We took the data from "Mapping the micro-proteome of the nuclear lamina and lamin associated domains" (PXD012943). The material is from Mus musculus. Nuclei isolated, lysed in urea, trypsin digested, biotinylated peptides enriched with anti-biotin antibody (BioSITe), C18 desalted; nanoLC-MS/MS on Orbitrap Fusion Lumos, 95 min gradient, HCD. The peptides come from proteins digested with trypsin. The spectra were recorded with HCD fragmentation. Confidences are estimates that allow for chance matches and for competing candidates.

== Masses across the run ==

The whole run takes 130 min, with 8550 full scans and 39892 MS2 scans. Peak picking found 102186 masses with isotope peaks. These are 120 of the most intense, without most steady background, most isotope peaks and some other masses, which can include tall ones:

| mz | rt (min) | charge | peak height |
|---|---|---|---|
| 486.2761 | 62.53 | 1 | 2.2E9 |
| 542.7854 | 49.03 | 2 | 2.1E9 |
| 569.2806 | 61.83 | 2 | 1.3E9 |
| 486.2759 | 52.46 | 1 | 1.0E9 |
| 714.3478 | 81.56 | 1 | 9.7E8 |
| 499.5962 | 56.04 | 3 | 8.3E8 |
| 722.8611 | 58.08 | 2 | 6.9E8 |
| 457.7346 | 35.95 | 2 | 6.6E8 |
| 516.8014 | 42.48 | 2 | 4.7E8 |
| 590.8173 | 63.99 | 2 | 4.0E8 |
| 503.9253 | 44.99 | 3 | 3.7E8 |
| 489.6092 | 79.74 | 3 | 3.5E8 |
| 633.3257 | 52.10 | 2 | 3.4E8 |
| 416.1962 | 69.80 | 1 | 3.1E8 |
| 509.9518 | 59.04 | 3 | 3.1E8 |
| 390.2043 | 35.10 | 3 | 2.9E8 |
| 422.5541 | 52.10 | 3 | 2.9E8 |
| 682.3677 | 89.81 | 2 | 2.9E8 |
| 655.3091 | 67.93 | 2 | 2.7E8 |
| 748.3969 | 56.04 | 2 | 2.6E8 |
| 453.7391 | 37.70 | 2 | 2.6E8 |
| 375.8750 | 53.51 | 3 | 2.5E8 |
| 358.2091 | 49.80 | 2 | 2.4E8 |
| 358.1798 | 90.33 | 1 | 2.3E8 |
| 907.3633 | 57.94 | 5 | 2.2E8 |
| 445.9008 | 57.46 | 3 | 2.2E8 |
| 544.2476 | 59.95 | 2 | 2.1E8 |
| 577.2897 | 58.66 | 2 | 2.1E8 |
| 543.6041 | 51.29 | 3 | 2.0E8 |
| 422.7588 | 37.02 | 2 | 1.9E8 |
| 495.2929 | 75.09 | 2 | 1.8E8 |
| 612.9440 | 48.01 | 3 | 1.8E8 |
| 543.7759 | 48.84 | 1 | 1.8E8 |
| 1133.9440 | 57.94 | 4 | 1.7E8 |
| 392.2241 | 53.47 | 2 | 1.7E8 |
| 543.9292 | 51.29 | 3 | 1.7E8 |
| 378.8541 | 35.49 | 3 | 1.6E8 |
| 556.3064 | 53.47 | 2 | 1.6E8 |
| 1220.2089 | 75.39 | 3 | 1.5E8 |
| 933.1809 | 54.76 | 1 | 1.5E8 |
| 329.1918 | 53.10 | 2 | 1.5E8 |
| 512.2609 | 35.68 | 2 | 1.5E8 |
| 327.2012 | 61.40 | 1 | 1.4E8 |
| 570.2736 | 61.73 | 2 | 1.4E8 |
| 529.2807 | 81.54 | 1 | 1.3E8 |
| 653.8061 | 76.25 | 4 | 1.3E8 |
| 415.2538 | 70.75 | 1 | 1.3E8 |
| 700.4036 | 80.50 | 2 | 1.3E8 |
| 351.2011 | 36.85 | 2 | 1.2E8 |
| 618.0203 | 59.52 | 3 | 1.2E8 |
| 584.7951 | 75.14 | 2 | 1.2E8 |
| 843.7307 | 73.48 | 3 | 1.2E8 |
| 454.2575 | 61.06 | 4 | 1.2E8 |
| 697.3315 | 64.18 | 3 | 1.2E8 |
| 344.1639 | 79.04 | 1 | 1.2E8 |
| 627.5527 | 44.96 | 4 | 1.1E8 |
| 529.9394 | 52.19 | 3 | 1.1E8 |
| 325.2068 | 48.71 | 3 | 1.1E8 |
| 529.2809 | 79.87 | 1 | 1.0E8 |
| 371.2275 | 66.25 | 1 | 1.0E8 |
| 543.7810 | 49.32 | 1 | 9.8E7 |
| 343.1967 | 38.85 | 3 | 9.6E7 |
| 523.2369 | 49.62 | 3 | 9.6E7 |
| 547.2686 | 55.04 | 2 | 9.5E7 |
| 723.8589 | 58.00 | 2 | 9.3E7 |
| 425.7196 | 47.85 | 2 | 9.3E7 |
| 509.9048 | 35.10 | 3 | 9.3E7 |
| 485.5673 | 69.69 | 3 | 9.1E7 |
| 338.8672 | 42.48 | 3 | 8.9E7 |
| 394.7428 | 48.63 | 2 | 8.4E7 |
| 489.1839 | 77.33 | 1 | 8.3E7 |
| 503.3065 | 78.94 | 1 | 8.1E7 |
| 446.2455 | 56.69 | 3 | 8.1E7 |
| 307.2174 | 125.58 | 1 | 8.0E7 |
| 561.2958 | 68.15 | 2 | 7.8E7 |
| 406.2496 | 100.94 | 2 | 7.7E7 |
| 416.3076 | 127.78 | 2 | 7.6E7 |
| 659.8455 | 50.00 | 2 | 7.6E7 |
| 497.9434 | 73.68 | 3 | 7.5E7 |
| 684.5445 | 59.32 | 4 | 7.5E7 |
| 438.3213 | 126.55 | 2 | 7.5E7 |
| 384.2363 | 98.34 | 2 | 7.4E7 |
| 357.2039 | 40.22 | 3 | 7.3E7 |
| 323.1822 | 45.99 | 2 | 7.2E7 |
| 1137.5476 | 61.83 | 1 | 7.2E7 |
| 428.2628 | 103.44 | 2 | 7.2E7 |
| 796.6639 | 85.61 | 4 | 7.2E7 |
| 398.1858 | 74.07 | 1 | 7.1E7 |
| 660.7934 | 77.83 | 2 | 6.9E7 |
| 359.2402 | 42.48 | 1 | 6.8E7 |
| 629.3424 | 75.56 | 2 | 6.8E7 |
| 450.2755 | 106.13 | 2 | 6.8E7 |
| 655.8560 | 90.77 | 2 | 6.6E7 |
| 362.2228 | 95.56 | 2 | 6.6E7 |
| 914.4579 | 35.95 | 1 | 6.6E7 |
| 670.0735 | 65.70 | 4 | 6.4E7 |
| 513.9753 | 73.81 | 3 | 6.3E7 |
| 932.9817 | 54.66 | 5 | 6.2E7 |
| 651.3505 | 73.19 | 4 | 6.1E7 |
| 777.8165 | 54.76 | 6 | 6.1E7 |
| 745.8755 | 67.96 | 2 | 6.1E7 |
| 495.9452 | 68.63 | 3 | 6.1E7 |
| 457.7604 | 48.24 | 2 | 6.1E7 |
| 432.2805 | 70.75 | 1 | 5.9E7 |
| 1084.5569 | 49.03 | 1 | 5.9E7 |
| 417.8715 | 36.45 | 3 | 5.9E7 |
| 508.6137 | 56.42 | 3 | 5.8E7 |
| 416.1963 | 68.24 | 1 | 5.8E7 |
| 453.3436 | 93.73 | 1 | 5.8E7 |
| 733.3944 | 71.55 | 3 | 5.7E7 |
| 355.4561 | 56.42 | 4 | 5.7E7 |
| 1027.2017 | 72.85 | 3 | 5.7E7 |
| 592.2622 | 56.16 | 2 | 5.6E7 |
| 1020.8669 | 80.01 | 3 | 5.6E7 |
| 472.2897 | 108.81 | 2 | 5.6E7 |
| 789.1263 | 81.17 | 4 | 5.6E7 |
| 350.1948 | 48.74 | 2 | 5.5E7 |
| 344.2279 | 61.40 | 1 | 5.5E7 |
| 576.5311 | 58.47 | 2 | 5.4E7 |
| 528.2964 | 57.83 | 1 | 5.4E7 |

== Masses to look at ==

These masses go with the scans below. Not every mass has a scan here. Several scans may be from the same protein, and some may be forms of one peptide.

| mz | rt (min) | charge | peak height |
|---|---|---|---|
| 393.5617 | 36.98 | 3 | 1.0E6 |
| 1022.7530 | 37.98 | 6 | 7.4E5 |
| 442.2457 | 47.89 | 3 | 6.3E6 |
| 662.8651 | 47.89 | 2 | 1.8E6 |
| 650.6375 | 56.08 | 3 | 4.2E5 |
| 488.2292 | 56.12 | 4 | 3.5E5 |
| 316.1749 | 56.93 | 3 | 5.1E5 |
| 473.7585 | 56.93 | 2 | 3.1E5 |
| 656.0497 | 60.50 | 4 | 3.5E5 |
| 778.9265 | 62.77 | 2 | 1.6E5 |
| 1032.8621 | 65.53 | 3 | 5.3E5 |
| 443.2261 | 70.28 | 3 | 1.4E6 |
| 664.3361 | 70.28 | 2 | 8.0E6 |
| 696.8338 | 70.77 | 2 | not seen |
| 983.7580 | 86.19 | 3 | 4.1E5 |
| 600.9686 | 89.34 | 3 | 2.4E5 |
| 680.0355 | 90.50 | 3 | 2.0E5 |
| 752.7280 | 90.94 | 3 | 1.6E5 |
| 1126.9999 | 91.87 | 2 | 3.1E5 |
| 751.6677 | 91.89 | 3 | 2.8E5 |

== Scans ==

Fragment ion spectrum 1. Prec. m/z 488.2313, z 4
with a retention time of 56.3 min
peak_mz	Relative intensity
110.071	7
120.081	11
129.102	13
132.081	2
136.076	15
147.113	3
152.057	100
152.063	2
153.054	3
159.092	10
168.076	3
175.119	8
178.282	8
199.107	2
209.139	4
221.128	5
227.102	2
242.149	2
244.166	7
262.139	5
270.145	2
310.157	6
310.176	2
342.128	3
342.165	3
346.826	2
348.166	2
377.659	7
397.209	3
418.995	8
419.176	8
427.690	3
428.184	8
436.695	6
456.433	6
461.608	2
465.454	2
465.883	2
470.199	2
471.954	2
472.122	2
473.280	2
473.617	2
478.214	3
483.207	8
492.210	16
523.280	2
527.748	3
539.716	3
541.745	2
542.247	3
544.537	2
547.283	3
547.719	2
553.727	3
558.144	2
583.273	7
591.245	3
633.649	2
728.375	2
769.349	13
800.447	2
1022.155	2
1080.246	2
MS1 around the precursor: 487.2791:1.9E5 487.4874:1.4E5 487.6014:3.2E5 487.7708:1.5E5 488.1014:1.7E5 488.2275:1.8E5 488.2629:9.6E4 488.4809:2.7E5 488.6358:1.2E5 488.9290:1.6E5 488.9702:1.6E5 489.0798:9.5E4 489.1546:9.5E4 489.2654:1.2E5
Interpretation: HVC(cam)GHYTQVVWADSYK, 99%
Ions assigned: {"y1 +K": 147.113, "y2 +Y": 310.176, "y3 +S": 397.209, "y3++": 199.107, "y5 +AD": 583.273, "y6 +W": 769.349, "b5": 591.245, "b6++ +Y": 377.659, "b7++ +T": 428.184, "b8++ +Q": 492.210, "b9++ +V": 541.745, "y1-H2O": 129.102, "b7-H2O++": 419.176, "b8-H2O++": 483.207, "a2": 209.139, "immonium H": 110.071, "immonium Y": 136.076, "immonium W": 159.092}

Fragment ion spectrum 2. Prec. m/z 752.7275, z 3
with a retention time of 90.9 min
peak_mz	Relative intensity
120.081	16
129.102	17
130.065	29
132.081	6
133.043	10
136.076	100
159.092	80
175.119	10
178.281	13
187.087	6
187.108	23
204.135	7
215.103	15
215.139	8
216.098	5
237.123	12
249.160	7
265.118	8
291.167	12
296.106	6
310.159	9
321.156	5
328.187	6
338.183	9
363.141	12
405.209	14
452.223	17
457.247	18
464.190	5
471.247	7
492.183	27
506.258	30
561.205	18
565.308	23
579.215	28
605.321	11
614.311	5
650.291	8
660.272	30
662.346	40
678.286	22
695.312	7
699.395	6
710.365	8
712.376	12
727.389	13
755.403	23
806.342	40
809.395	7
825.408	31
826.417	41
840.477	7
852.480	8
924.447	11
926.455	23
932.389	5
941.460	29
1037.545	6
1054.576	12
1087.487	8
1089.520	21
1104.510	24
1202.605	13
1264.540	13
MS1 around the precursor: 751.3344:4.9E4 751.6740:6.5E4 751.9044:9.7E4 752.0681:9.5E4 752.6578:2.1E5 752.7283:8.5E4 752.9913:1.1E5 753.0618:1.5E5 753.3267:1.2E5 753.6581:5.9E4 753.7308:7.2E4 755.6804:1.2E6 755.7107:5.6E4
Interpretation: DVLKGQNWLIYTYGVTNSGK, 99%
Ions assigned: {"y2 +GK": 204.135, "y3 +S": 291.167, "y4 +N": 405.209, "y5 +T": 506.258, "y6 +V": 605.321, "y7 +G": 662.346, "y8 +Y": 825.408, "y9 +T": 926.455, "y10 +Y": 1089.520, "y11 +I": 1202.605, "b2 +DV": 215.103, "b3 +L": 328.187, "b7": 755.403, "b8++ +W": 471.247, "b9 +L": 1054.576, "b14++": 826.417, "y1-H2O": 129.102, "b8-NH3": 924.447, "b9-NH3": 1037.545, "a2": 187.108, "internal-TN": 216.098, "internal-YT-CO": 237.123, "internal-YT": 265.118, "immonium Y": 136.076, "immonium W": 159.092}

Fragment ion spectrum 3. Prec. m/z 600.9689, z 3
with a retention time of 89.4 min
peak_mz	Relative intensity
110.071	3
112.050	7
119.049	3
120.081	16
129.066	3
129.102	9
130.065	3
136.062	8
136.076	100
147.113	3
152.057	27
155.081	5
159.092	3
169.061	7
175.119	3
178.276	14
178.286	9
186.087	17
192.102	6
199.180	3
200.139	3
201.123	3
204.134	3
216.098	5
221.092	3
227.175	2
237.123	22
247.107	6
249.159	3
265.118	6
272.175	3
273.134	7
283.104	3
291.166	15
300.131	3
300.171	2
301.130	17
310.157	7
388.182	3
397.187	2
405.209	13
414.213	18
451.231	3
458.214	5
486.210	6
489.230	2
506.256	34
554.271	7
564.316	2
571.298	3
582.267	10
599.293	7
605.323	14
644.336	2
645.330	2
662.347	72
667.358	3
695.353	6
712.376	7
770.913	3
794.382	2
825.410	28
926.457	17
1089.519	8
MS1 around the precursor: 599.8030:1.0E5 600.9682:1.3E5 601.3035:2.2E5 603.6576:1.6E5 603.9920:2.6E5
Relative to scan 2, this peptide measures about 455.28 Da lighter. The peaks in common include that scan's y3, y4, y5, y6, y7, y8, y9 and y10. Moved by the same mass: that scan's b7 to 300.131 (b3 here), b9 to 599.293 (b5 here).
Interpretation: GQNWLIYTYGVTNSGK, 99%
Ions assigned: {"y1 +K": 147.113, "y2 +G": 204.134, "y3 +S": 291.166, "y4 +N": 405.209, "y5 +T": 506.256, "y6 +V": 605.323, "y7 +G": 662.347, "y8 +Y": 825.410, "y9 +T": 926.457, "y10 +Y": 1089.519, "b2 +GQ": 186.087, "b3 +N": 300.131, "b4 +W": 486.210, "b5 +L": 599.293, "b6 +I": 712.376, "y1-H2O": 129.102, "y4-NH3": 388.182, "y5-NH3": 489.230, "y7-H2O": 644.336, "b2-NH3": 169.061, "b3-NH3": 283.104, "b5-NH3": 582.267, "b6-NH3": 695.353, "a4": 458.214, "a5": 571.298, "internal-LI-CO": 199.180, "internal-VT": 201.123, "internal-TN": 216.098, "internal-YG": 221.092, "internal-LI": 227.175, "internal-YT-CO": 237.123, "internal-YT-H2O": 247.107, "internal-YT": 265.118, "internal-WL-CO": 272.175, "internal-NW-CO": 273.134, "internal-WL": 300.171, "internal-NW": 301.130, "internal-NWL": 414.213, "immonium Y": 136.076, "immonium W": 159.092}

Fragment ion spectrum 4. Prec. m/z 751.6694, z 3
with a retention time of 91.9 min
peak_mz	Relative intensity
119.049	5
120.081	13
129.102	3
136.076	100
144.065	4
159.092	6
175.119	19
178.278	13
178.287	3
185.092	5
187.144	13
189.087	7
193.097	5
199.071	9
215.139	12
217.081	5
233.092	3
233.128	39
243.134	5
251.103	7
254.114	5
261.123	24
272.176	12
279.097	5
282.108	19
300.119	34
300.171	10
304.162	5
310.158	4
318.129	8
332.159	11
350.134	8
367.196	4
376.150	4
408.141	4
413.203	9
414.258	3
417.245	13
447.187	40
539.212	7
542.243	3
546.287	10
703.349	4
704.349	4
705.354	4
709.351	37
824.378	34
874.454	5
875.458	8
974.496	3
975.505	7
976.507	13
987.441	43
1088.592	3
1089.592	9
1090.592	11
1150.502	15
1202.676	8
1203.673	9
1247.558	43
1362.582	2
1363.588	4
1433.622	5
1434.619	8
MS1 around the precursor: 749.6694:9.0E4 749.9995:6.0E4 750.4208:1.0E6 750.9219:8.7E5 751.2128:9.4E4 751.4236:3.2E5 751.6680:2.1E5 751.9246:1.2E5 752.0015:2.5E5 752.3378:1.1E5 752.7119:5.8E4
Interpretation: DTTLEPYADPYYDYEIER, 99%
Ions assigned: {"y1 +R": 175.119, "y2 +E": 304.162, "y3 +I": 417.245, "y4 +E": 546.287, "y5 +Y": 709.351, "y6 +D": 824.378, "y7 +Y": 987.441, "y8 +Y": 1150.502, "y9 +P": 1247.558, "y10 +D": 1362.582, "y11 +A": 1433.622, "b2 +DT": 217.081, "b3 +T": 318.129, "b2-H2O": 199.071, "b3-H2O": 300.119, "b4-H2O": 413.203, "b5-H2O": 542.243, "a2": 189.087, "internal-TL-CO": 187.144, "internal-TL": 215.139, "internal-PY-CO": 233.128, "internal-LE": 243.134, "internal-YD-CO": 251.103, "internal-PY": 261.123, "internal-YD": 279.097, "internal-PYA": 332.159, "internal-YAD": 350.134, "internal-DPY": 376.150, "internal-DYE": 408.141, "internal-PYAD": 447.187, "internal-DPYY": 539.212, "immonium Y": 136.076, "y11 isotope": 1434.619}

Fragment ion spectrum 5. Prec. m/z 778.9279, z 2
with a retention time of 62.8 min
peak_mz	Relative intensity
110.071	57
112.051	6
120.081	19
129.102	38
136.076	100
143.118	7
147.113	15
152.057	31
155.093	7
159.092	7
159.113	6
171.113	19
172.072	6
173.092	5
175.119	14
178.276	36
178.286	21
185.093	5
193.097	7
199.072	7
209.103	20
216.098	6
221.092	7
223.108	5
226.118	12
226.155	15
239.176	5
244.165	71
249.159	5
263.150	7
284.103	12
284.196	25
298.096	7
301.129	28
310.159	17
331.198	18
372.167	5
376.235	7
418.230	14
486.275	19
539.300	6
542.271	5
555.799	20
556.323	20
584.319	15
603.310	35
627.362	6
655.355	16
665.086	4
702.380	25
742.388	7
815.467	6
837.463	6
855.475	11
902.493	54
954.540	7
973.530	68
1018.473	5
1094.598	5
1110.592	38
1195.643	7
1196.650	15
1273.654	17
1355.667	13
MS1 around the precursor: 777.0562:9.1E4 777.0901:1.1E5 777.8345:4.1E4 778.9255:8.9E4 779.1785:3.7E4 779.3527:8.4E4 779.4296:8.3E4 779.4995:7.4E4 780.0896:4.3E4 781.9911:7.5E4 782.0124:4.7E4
Interpretation: GLIYHASLVGQSSPK, 99%
Ions assigned: {"y1 +K": 147.113, "y2 +P": 244.165, "y3 +S": 331.198, "y4 +S": 418.230, "y6 +GQ": 603.310, "y7 +V": 702.380, "y8 +L": 815.467, "y9 +S": 902.493, "y10 +A": 973.530, "y11 +H": 1110.592, "y11++": 555.799, "y12 +Y": 1273.654, "b2 +GL": 171.113, "b3 +I": 284.196, "b5 +YH": 584.319, "b6 +A": 655.355, "b7 +S": 742.388, "b8 +L": 855.475, "b9 +V": 954.540, "y1-H2O": 129.102, "y2-H2O": 226.155, "b8-H2O": 837.463, "a2": 143.118, "a5": 556.323, "a6": 627.362, "internal-SP": 185.093, "internal-HA": 209.103, "internal-QS": 216.098, "internal-YH": 301.129, "internal-YHA": 372.167, "immonium H": 110.071, "immonium Y": 136.076}

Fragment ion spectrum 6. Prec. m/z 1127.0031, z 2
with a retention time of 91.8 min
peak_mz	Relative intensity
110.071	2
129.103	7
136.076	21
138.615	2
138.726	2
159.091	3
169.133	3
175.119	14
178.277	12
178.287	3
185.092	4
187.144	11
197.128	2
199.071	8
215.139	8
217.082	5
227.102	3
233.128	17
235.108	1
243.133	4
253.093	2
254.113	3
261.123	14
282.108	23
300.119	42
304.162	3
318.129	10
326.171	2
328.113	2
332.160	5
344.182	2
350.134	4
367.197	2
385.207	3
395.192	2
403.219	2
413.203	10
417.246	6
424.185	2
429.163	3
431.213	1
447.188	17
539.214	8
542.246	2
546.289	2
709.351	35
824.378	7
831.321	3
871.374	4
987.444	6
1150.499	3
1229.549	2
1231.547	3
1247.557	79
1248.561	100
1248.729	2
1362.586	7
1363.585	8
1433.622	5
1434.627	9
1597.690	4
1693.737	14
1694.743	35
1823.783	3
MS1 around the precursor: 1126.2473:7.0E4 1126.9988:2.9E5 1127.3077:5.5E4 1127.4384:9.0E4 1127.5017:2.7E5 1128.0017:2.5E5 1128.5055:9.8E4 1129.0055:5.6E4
The same neutral mass as scan 4, in a different charge state and at about the same time. Shared peaks include scan 4's y4, y5, y6, y7, y8, y9, y10 and y11.
Interpretation: DTTLEPYADPYYDYEIER, 99%
Ions assigned: {"y1 +R": 175.119, "y2 +E": 304.162, "y3 +I": 417.246, "y4 +E": 546.289, "y5 +Y": 709.351, "y6 +D": 824.378, "y7 +Y": 987.444, "y8 +Y": 1150.499, "y9 +P": 1247.557, "y10 +D": 1362.586, "y11 +A": 1433.622, "y13 +PY": 1693.737, "b2 +DT": 217.082, "b3 +T": 318.129, "b4 +L": 431.213, "y9-H2O": 1229.549, "b2-H2O": 199.071, "b3-H2O": 300.119, "b4-H2O": 413.203, "b5-H2O": 542.246, "a4": 403.219, "internal-TL-CO": 187.144, "internal-TL-H2O": 197.128, "internal-TL": 215.139, "internal-EP": 227.102, "internal-PY-CO": 233.128, "internal-YA": 235.108, "internal-LE": 243.133, "internal-PY": 261.123, "internal-TLE-H2O": 326.171, "internal-PYA": 332.160, "internal-TLE": 344.182, "internal-YAD": 350.134, "internal-PYY": 424.185, "internal-PYAD": 447.188, "internal-DPYY": 539.214, "internal-PYYDYE": 831.321, "immonium Y": 136.076, "y9 isotope": 1248.561, "y10 isotope": 1363.585, "y11 isotope": 1434.627}

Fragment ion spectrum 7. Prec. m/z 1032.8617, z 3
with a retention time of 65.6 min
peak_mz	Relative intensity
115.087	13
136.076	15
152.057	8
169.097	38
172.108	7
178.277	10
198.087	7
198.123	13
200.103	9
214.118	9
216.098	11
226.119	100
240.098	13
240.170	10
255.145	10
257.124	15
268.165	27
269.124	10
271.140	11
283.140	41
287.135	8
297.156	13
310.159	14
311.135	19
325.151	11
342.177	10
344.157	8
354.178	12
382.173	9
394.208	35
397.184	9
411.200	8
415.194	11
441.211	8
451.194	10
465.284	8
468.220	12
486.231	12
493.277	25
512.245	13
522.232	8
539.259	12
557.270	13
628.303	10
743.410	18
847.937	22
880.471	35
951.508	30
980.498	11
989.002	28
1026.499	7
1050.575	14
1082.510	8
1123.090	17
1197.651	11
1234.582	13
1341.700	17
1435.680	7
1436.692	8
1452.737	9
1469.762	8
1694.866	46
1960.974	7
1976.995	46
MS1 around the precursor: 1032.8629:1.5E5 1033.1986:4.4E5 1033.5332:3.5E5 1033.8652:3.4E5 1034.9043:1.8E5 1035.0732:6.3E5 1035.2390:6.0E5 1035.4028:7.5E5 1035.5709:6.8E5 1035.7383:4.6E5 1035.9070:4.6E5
Interpretation: ASQQAAAPQPAVPGQPQQGSFVAHK(bio)EIK, 90%
Ions assigned: {"y4": 743.410, "y5 +H": 880.471, "y6 +A": 951.508, "y7 +V": 1050.575, "y8 +F": 1197.651, "y10 +GS": 1341.700, "y11 +Q": 1469.762, "y13 +PQ": 1694.866, "y13++": 847.937, "y16 +PGQ": 1976.995, "y16++": 989.002, "b3 +ASQ": 287.135, "b4 +Q": 415.194, "b5 +A": 486.231, "b6 +A": 557.270, "b7 +A": 628.303, "y11-NH3": 1452.737, "y16-NH3++": 980.498, "b3-H2O": 269.124, "b4-H2O": 397.184, "b5-H2O": 468.220, "b6-H2O": 539.259, "internal-AAA": 214.118, "internal-PAV": 268.165, "internal-QAA": 271.140, "internal-PGQ": 283.140, "internal-APQ": 297.156, "internal-QAAA": 342.177, "internal-SQQ": 344.157, "internal-QPQ": 354.178, "internal-APQP": 394.208, "internal-GQPQ": 411.200, "internal-PQPAV": 493.277}

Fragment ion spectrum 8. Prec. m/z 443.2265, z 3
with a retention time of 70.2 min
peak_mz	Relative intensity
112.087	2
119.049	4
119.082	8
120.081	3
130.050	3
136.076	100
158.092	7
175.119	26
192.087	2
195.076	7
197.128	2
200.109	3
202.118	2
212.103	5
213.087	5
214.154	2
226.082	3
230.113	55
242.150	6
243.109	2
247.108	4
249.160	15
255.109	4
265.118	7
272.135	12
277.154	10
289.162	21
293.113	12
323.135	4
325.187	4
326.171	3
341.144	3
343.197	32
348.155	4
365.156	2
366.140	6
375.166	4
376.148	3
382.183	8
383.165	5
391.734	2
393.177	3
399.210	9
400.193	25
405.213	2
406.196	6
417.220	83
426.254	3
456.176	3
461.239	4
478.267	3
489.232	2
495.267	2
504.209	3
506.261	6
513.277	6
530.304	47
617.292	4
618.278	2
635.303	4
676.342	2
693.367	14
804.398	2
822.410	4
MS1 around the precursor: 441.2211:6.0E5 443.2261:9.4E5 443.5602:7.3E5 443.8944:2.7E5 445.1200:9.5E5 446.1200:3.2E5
Interpretation: TQLYEYLQNR, 99%
Ions assigned: {"y1 +R": 175.119, "y2 +N": 289.162, "y3 +Q": 417.220, "y4 +L": 530.304, "y5 +Y": 693.367, "y6 +E": 822.410, "b2 +TQ": 230.113, "b3 +L": 343.197, "b4 +Y": 506.261, "b5 +E": 635.303, "y1-NH3": 158.092, "y2-NH3": 272.135, "y3-H2O": 399.210, "y3-NH3": 400.193, "y4-NH3": 513.277, "y5-NH3": 676.342, "y6-H2O": 804.398, "b2-H2O": 212.103, "b2-NH3": 213.087, "b3-H2O": 325.187, "b3-NH3": 326.171, "b4-NH3": 489.232, "b5-H2O": 617.292, "b5-NH3": 618.278, "a2": 202.118, "a4": 478.267, "internal-QL-CO": 214.154, "internal-QL": 242.150, "internal-QN": 243.109, "internal-LY-CO": 249.160, "internal-YE-CO": 265.118, "internal-LY": 277.154, "internal-YE": 293.113, "internal-QLY": 405.213, "internal-LYE": 406.196, "internal-YEY": 456.176, "immonium R-NH3": 112.087, "immonium Y": 136.076}

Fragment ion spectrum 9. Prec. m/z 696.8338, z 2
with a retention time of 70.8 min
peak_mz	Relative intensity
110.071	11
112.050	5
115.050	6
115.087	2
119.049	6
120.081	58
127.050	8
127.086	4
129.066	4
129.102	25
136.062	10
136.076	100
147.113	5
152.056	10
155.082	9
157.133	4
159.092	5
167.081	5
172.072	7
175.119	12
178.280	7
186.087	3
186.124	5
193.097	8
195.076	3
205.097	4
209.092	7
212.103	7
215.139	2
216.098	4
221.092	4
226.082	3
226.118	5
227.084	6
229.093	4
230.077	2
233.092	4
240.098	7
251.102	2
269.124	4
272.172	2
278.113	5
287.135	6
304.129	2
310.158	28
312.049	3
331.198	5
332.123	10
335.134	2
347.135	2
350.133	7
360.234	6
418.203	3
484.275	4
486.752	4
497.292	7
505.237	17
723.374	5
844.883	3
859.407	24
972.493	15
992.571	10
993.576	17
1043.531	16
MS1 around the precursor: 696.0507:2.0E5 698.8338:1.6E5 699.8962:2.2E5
Interpretation: DSFALK(bio)SNER, 90%
Ions assigned: {"y1 +R": 175.119, "y3 +NE": 418.203, "y4 +S": 505.237, "y5 +K(bio)": 859.407, "y6 +L": 972.493, "y6++": 486.752, "y7 +A": 1043.531, "b3 +DSF": 350.133, "y2-NH3": 287.135, "b3-H2O": 332.123, "immonium F": 120.081}

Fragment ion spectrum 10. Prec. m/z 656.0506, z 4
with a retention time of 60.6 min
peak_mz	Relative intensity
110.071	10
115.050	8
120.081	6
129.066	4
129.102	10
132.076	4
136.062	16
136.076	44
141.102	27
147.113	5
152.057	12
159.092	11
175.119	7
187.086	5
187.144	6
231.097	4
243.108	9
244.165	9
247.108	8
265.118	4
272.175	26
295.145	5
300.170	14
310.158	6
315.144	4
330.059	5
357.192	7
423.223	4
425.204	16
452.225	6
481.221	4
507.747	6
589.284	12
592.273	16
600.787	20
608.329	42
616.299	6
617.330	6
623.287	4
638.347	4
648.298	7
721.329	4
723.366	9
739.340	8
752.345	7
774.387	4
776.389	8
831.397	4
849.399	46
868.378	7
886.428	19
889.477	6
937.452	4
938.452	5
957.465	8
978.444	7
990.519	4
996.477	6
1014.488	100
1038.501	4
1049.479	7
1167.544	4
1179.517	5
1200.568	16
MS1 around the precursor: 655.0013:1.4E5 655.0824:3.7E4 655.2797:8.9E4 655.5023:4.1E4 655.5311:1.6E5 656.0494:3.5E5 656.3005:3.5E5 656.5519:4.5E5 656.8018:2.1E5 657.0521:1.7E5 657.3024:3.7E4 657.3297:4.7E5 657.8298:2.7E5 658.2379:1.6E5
Interpretation: GGQYENFRVQYTEAEPYHNYR, 99%
Ions assigned: {"y1 +R": 175.119, "y3 +NY": 452.225, "y4 +H": 589.284, "y4++": 295.145, "y5 +Y": 752.345, "y6 +P": 849.399, "y6++": 425.204, "y7 +E": 978.444, "y8 +A": 1049.479, "y17+++": 739.340, "b2 +GG": 115.050, "b3 +Q": 243.108, "immonium H": 110.071, "immonium F": 120.081, "immonium Y": 136.076}

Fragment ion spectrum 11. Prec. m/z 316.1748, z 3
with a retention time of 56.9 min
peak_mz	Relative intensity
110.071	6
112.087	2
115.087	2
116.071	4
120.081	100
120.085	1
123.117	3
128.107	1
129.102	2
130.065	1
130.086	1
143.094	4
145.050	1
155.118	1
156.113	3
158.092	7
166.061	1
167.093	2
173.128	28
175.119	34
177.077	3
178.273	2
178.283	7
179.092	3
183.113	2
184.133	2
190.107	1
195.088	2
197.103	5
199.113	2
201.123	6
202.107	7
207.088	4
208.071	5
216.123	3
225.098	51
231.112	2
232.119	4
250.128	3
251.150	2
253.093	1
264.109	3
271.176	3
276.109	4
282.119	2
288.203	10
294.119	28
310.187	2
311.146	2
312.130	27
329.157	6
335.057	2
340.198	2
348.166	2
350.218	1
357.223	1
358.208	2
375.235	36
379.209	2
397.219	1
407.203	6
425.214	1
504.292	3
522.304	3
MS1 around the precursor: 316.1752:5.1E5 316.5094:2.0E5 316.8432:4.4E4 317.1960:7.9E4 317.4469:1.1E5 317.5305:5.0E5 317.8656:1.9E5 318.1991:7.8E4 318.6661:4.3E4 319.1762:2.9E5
Interpretation: SHSIFSIR, 99%
Ions assigned: {"y1 +R": 175.119, "y2 +I": 288.203, "y3 +S": 375.235, "y4 +F": 522.304, "b2 +SH": 225.098, "b3 +S": 312.130, "b4 +I": 425.214, "y1-NH3": 158.092, "y2-NH3": 271.176, "y3-H2O": 357.223, "y3-NH3": 358.208, "y4-H2O": 504.292, "b2-H2O": 207.088, "b3-H2O": 294.119, "b4-H2O": 407.203, "a2": 197.103, "a4": 397.219, "internal-SI-CO": 173.128, "internal-SI-H2O": 183.113, "internal-SI": 201.123, "immonium H": 110.071, "immonium R-NH3": 112.087, "immonium F": 120.081}

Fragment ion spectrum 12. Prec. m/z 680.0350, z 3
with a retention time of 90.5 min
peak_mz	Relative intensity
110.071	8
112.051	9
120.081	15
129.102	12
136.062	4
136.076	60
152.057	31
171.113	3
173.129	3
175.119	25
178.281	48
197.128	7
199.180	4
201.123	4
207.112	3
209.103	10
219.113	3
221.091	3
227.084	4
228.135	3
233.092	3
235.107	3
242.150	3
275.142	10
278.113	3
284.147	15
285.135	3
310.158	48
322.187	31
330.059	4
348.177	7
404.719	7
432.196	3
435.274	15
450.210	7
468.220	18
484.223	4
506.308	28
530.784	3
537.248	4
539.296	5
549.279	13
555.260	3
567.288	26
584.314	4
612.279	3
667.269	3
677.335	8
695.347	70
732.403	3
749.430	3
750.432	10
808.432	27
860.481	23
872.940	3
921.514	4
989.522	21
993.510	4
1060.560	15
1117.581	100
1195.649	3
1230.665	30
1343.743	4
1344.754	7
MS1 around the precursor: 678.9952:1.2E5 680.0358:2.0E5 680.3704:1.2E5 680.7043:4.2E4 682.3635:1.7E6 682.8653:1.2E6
Interpretation: HAASTVQILGAEK(bio)ALFR, 90%
Ions assigned: {"y1 +R": 175.119, "y2 +F": 322.187, "y3 +L": 435.274, "y4 +A": 506.308, "y5 +K(bio)": 860.481, "y6 +E": 989.522, "y7 +A": 1060.560, "y7++": 530.784, "y8 +G": 1117.581, "y9 +L": 1230.665, "y10 +I": 1343.743, "b2 +HA": 209.103, "b5 +AST": 468.220, "b6 +V": 567.288, "b6++": 284.147, "b7 +Q": 695.347, "b7++": 348.177, "b8 +I": 808.432, "b8++": 404.719, "b9 +L": 921.514, "b5-H2O": 450.210, "b6-H2O": 549.279, "b6-H2O++": 275.142, "b7-H2O": 677.335, "a6": 539.296, "internal-LG": 171.113, "internal-TV-CO": 173.129, "internal-TV": 201.123, "internal-VQ": 228.135, "internal-QI": 242.150, "internal-EK(bio)": 484.223, "internal-AEK(bio)-H2O": 537.248, "internal-AEK(bio)": 555.260, "internal-GAEK(bio)": 612.279, "immonium H": 110.071, "immonium F": 120.081}

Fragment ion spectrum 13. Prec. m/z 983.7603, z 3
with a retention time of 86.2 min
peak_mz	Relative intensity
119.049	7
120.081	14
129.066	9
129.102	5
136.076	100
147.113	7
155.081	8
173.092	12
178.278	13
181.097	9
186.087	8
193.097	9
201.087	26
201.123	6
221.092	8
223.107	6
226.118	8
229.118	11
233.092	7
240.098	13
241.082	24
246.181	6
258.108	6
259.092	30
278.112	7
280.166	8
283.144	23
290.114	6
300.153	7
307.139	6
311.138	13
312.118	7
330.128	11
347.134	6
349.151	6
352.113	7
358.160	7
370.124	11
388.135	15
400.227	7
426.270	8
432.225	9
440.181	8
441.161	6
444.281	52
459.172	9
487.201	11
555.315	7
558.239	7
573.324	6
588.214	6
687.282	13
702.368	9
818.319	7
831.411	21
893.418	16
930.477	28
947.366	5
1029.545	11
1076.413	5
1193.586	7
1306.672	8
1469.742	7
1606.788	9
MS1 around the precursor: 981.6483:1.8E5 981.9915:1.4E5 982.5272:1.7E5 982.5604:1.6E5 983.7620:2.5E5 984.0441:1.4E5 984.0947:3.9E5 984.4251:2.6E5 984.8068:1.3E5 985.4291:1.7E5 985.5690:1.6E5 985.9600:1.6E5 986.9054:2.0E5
Interpretation: AEVEEEMEEEEAEEEQVVEEEPTVK, 99%
Ions assigned: {"y1 +K": 147.113, "y2 +V": 246.181, "y4 +PT": 444.281, "y5 +E": 573.324, "y6 +E": 702.368, "y7 +E": 831.411, "y8 +V": 930.477, "y9 +V": 1029.545, "b2 +AE": 201.087, "b3 +V": 300.153, "b5 +EE": 558.239, "b6 +E": 687.282, "b7 +M": 818.319, "b8 +E": 947.366, "b9 +E": 1076.413, "y1-H2O": 129.102, "y4-H2O": 426.270, "y5-H2O": 555.315, "a2": 173.092, "internal-EEA-H2O": 312.118, "internal-EEA": 330.128, "internal-EVE": 358.160, "internal-EEE-H2O": 370.124, "internal-EEE": 388.135, "internal-EEEA": 459.172, "internal-EVEE": 487.201}

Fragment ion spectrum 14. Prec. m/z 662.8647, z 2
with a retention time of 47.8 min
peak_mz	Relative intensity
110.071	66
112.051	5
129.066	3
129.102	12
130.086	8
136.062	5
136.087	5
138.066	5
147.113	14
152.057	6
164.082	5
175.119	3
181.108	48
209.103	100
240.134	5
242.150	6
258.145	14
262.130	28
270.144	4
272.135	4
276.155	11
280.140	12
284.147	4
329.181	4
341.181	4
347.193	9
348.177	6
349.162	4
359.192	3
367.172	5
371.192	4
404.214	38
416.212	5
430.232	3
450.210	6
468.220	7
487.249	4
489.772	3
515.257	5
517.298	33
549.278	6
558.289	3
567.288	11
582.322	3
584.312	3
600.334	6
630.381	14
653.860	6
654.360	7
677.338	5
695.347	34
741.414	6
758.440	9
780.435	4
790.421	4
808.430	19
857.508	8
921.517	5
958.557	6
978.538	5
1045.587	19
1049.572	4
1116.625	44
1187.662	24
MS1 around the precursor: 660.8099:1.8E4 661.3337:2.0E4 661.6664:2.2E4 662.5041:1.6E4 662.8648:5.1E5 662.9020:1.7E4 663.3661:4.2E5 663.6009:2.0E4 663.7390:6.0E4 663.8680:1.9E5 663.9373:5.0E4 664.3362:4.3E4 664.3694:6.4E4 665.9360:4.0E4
Against scan 12, this peptide measures about 713.37 Da lighter. Shared peaks include scan 12's b2, b5, b6, b6++, b7, b7++, b8 and b9. Shifted by that mass: scan 12's y5 to 147.113 (y1 here), y6 to 276.155 (y2 here), y7 to 347.193 (y3 here), y8 to 404.214 (y4 here), y9 to 517.298 (y5 here).
Interpretation: HAASTVQILGAEK, 99%
Ions assigned: {"y1 +K": 147.113, "y2 +E": 276.155, "y3 +A": 347.193, "y4 +G": 404.214, "y5 +L": 517.298, "y6 +I": 630.381, "y7 +Q": 758.440, "y8 +V": 857.508, "y9 +T": 958.557, "y10 +S": 1045.587, "y11 +A": 1116.625, "y12 +A": 1187.662, "b2 +HA": 209.103, "b3 +A": 280.140, "b4 +S": 367.172, "b5 +T": 468.220, "b6 +V": 567.288, "b6++": 284.147, "b7 +Q": 695.347, "b7++": 348.177, "b8 +I": 808.430, "b9 +L": 921.517, "b10 +G": 978.538, "b10++": 489.772, "b11 +A": 1049.572, "y1-H2O": 129.102, "y1-NH3": 130.086, "y2-H2O": 258.145, "y3-H2O": 329.181, "y7-NH3": 741.414, "b3-H2O": 262.130, "b4-H2O": 349.162, "b5-H2O": 450.210, "b6-H2O": 549.278, "b7-H2O": 677.338, "b8-H2O": 790.421, "a2": 181.108, "a8": 780.435, "precursor-H2O++": 653.860, "internal-GA": 129.066, "internal-QI": 242.150, "internal-ASTV": 359.192, "internal-LGAE": 371.192, "internal-STVQ": 416.212, "immonium H": 110.071, "precursor-H2O++ isotope": 654.360}

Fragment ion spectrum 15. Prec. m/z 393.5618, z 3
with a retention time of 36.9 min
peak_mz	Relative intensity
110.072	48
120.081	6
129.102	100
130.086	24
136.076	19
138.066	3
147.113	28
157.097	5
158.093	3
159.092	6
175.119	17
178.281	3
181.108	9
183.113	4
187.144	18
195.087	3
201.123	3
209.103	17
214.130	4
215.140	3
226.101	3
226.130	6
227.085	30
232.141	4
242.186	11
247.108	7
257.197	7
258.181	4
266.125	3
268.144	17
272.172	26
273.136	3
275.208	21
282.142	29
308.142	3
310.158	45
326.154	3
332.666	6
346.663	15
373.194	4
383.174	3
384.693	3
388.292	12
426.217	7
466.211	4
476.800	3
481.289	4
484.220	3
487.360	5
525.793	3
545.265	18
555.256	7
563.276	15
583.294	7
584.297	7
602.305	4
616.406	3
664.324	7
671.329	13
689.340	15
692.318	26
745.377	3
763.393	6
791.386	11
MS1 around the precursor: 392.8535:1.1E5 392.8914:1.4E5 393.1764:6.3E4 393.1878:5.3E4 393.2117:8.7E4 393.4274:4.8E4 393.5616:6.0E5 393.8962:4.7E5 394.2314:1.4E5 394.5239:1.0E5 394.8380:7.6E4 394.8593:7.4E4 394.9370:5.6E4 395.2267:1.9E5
Interpretation: HAK(bio)EVLKK, 90%
Ions assigned: {"y1 +K": 147.113, "y2 +K": 275.208, "y3 +L": 388.292, "y4 +V": 487.360, "y5 +E": 616.406, "b2 +HA": 209.103, "b3 +K(bio)": 563.276, "b3++": 282.142, "b4 +E": 692.318, "b4++": 346.663, "b5 +V": 791.386, "y1-H2O": 129.102, "y1-NH3": 130.086, "y2-H2O": 257.197, "y2-NH3": 258.181, "b3-H2O": 545.265, "b3-H2O++": 273.136, "a2": 181.108, "a4": 664.324, "a5": 763.393, "internal-AK(bio)E": 555.256, "internal-K(bio)EV": 583.294, "immonium H": 110.072}

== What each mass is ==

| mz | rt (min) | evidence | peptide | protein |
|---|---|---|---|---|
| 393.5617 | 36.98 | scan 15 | HAK(bio)EVLKK | Zc3h18 |
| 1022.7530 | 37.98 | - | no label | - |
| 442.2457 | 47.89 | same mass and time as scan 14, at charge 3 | HAASTVQILGAEK | Nop58 |
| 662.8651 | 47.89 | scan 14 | HAASTVQILGAEK | Nop58 |
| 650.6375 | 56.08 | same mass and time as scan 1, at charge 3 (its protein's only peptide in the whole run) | HVC(cam)GHYTQVVWADSYK | Glipr1 (rests on one peptide) |
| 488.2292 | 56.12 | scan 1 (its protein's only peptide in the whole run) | HVC(cam)GHYTQVVWADSYK | Glipr1 (rests on one peptide) |
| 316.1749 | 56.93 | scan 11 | SHSIFSIR | Kif20a |
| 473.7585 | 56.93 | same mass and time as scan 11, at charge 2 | SHSIFSIR | Kif20a |
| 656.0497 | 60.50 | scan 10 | GGQYENFRVQYTEAEPYHNYR | Zc3h18 |
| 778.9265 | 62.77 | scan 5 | GLIYHASLVGQSSPK | Nop58 |
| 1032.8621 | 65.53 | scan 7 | ASQQAAAPQPAVPGQPQQGSFVAHK(bio)EIK | Zc3h18 |
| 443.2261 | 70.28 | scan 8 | TQLYEYLQNR | Nop58 |
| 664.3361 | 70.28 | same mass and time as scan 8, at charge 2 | TQLYEYLQNR | Nop58 |
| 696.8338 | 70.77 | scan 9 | DSFALK(bio)SNER | Kif20a |
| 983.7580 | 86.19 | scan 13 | AEVEEEMEEEEAEEEQVVEEEPTVK | Nop58 |
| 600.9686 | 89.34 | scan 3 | GQNWLIYTYGVTNSGK | Kif20a |
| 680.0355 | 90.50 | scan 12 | HAASTVQILGAEK(bio)ALFR | Nop58 |
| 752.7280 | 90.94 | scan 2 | DVLKGQNWLIYTYGVTNSGK | Kif20a |
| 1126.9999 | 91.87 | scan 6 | DTTLEPYADPYYDYEIER | Zc3h18 |
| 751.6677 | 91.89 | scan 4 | DTTLEPYADPYYDYEIER | Zc3h18 |

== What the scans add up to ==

- Scans 2, 3, 9 and 11: 4 peptides of Kinesin-like protein KIF20A (Kif20a, P97329). These scans cover residues 102-111, 146-165 and 379-386 of its 887 residues.
- Scans 4, 6, 7, 10 and 15: 4 peptides of Zinc finger CCCH domain-containing protein 18 (Zc3h18, Q0P678). These scans cover residues 303-310, 357-374, 378-398 and 786-813 of its 948 residues.
- Scans 5, 8, 12, 13 and 14: 5 peptides of Nucleolar protein 58 (Nop58, Q6DFW4). These scans cover residues 269-278, 311-327, 339-353 and 468-492 of its 536 residues.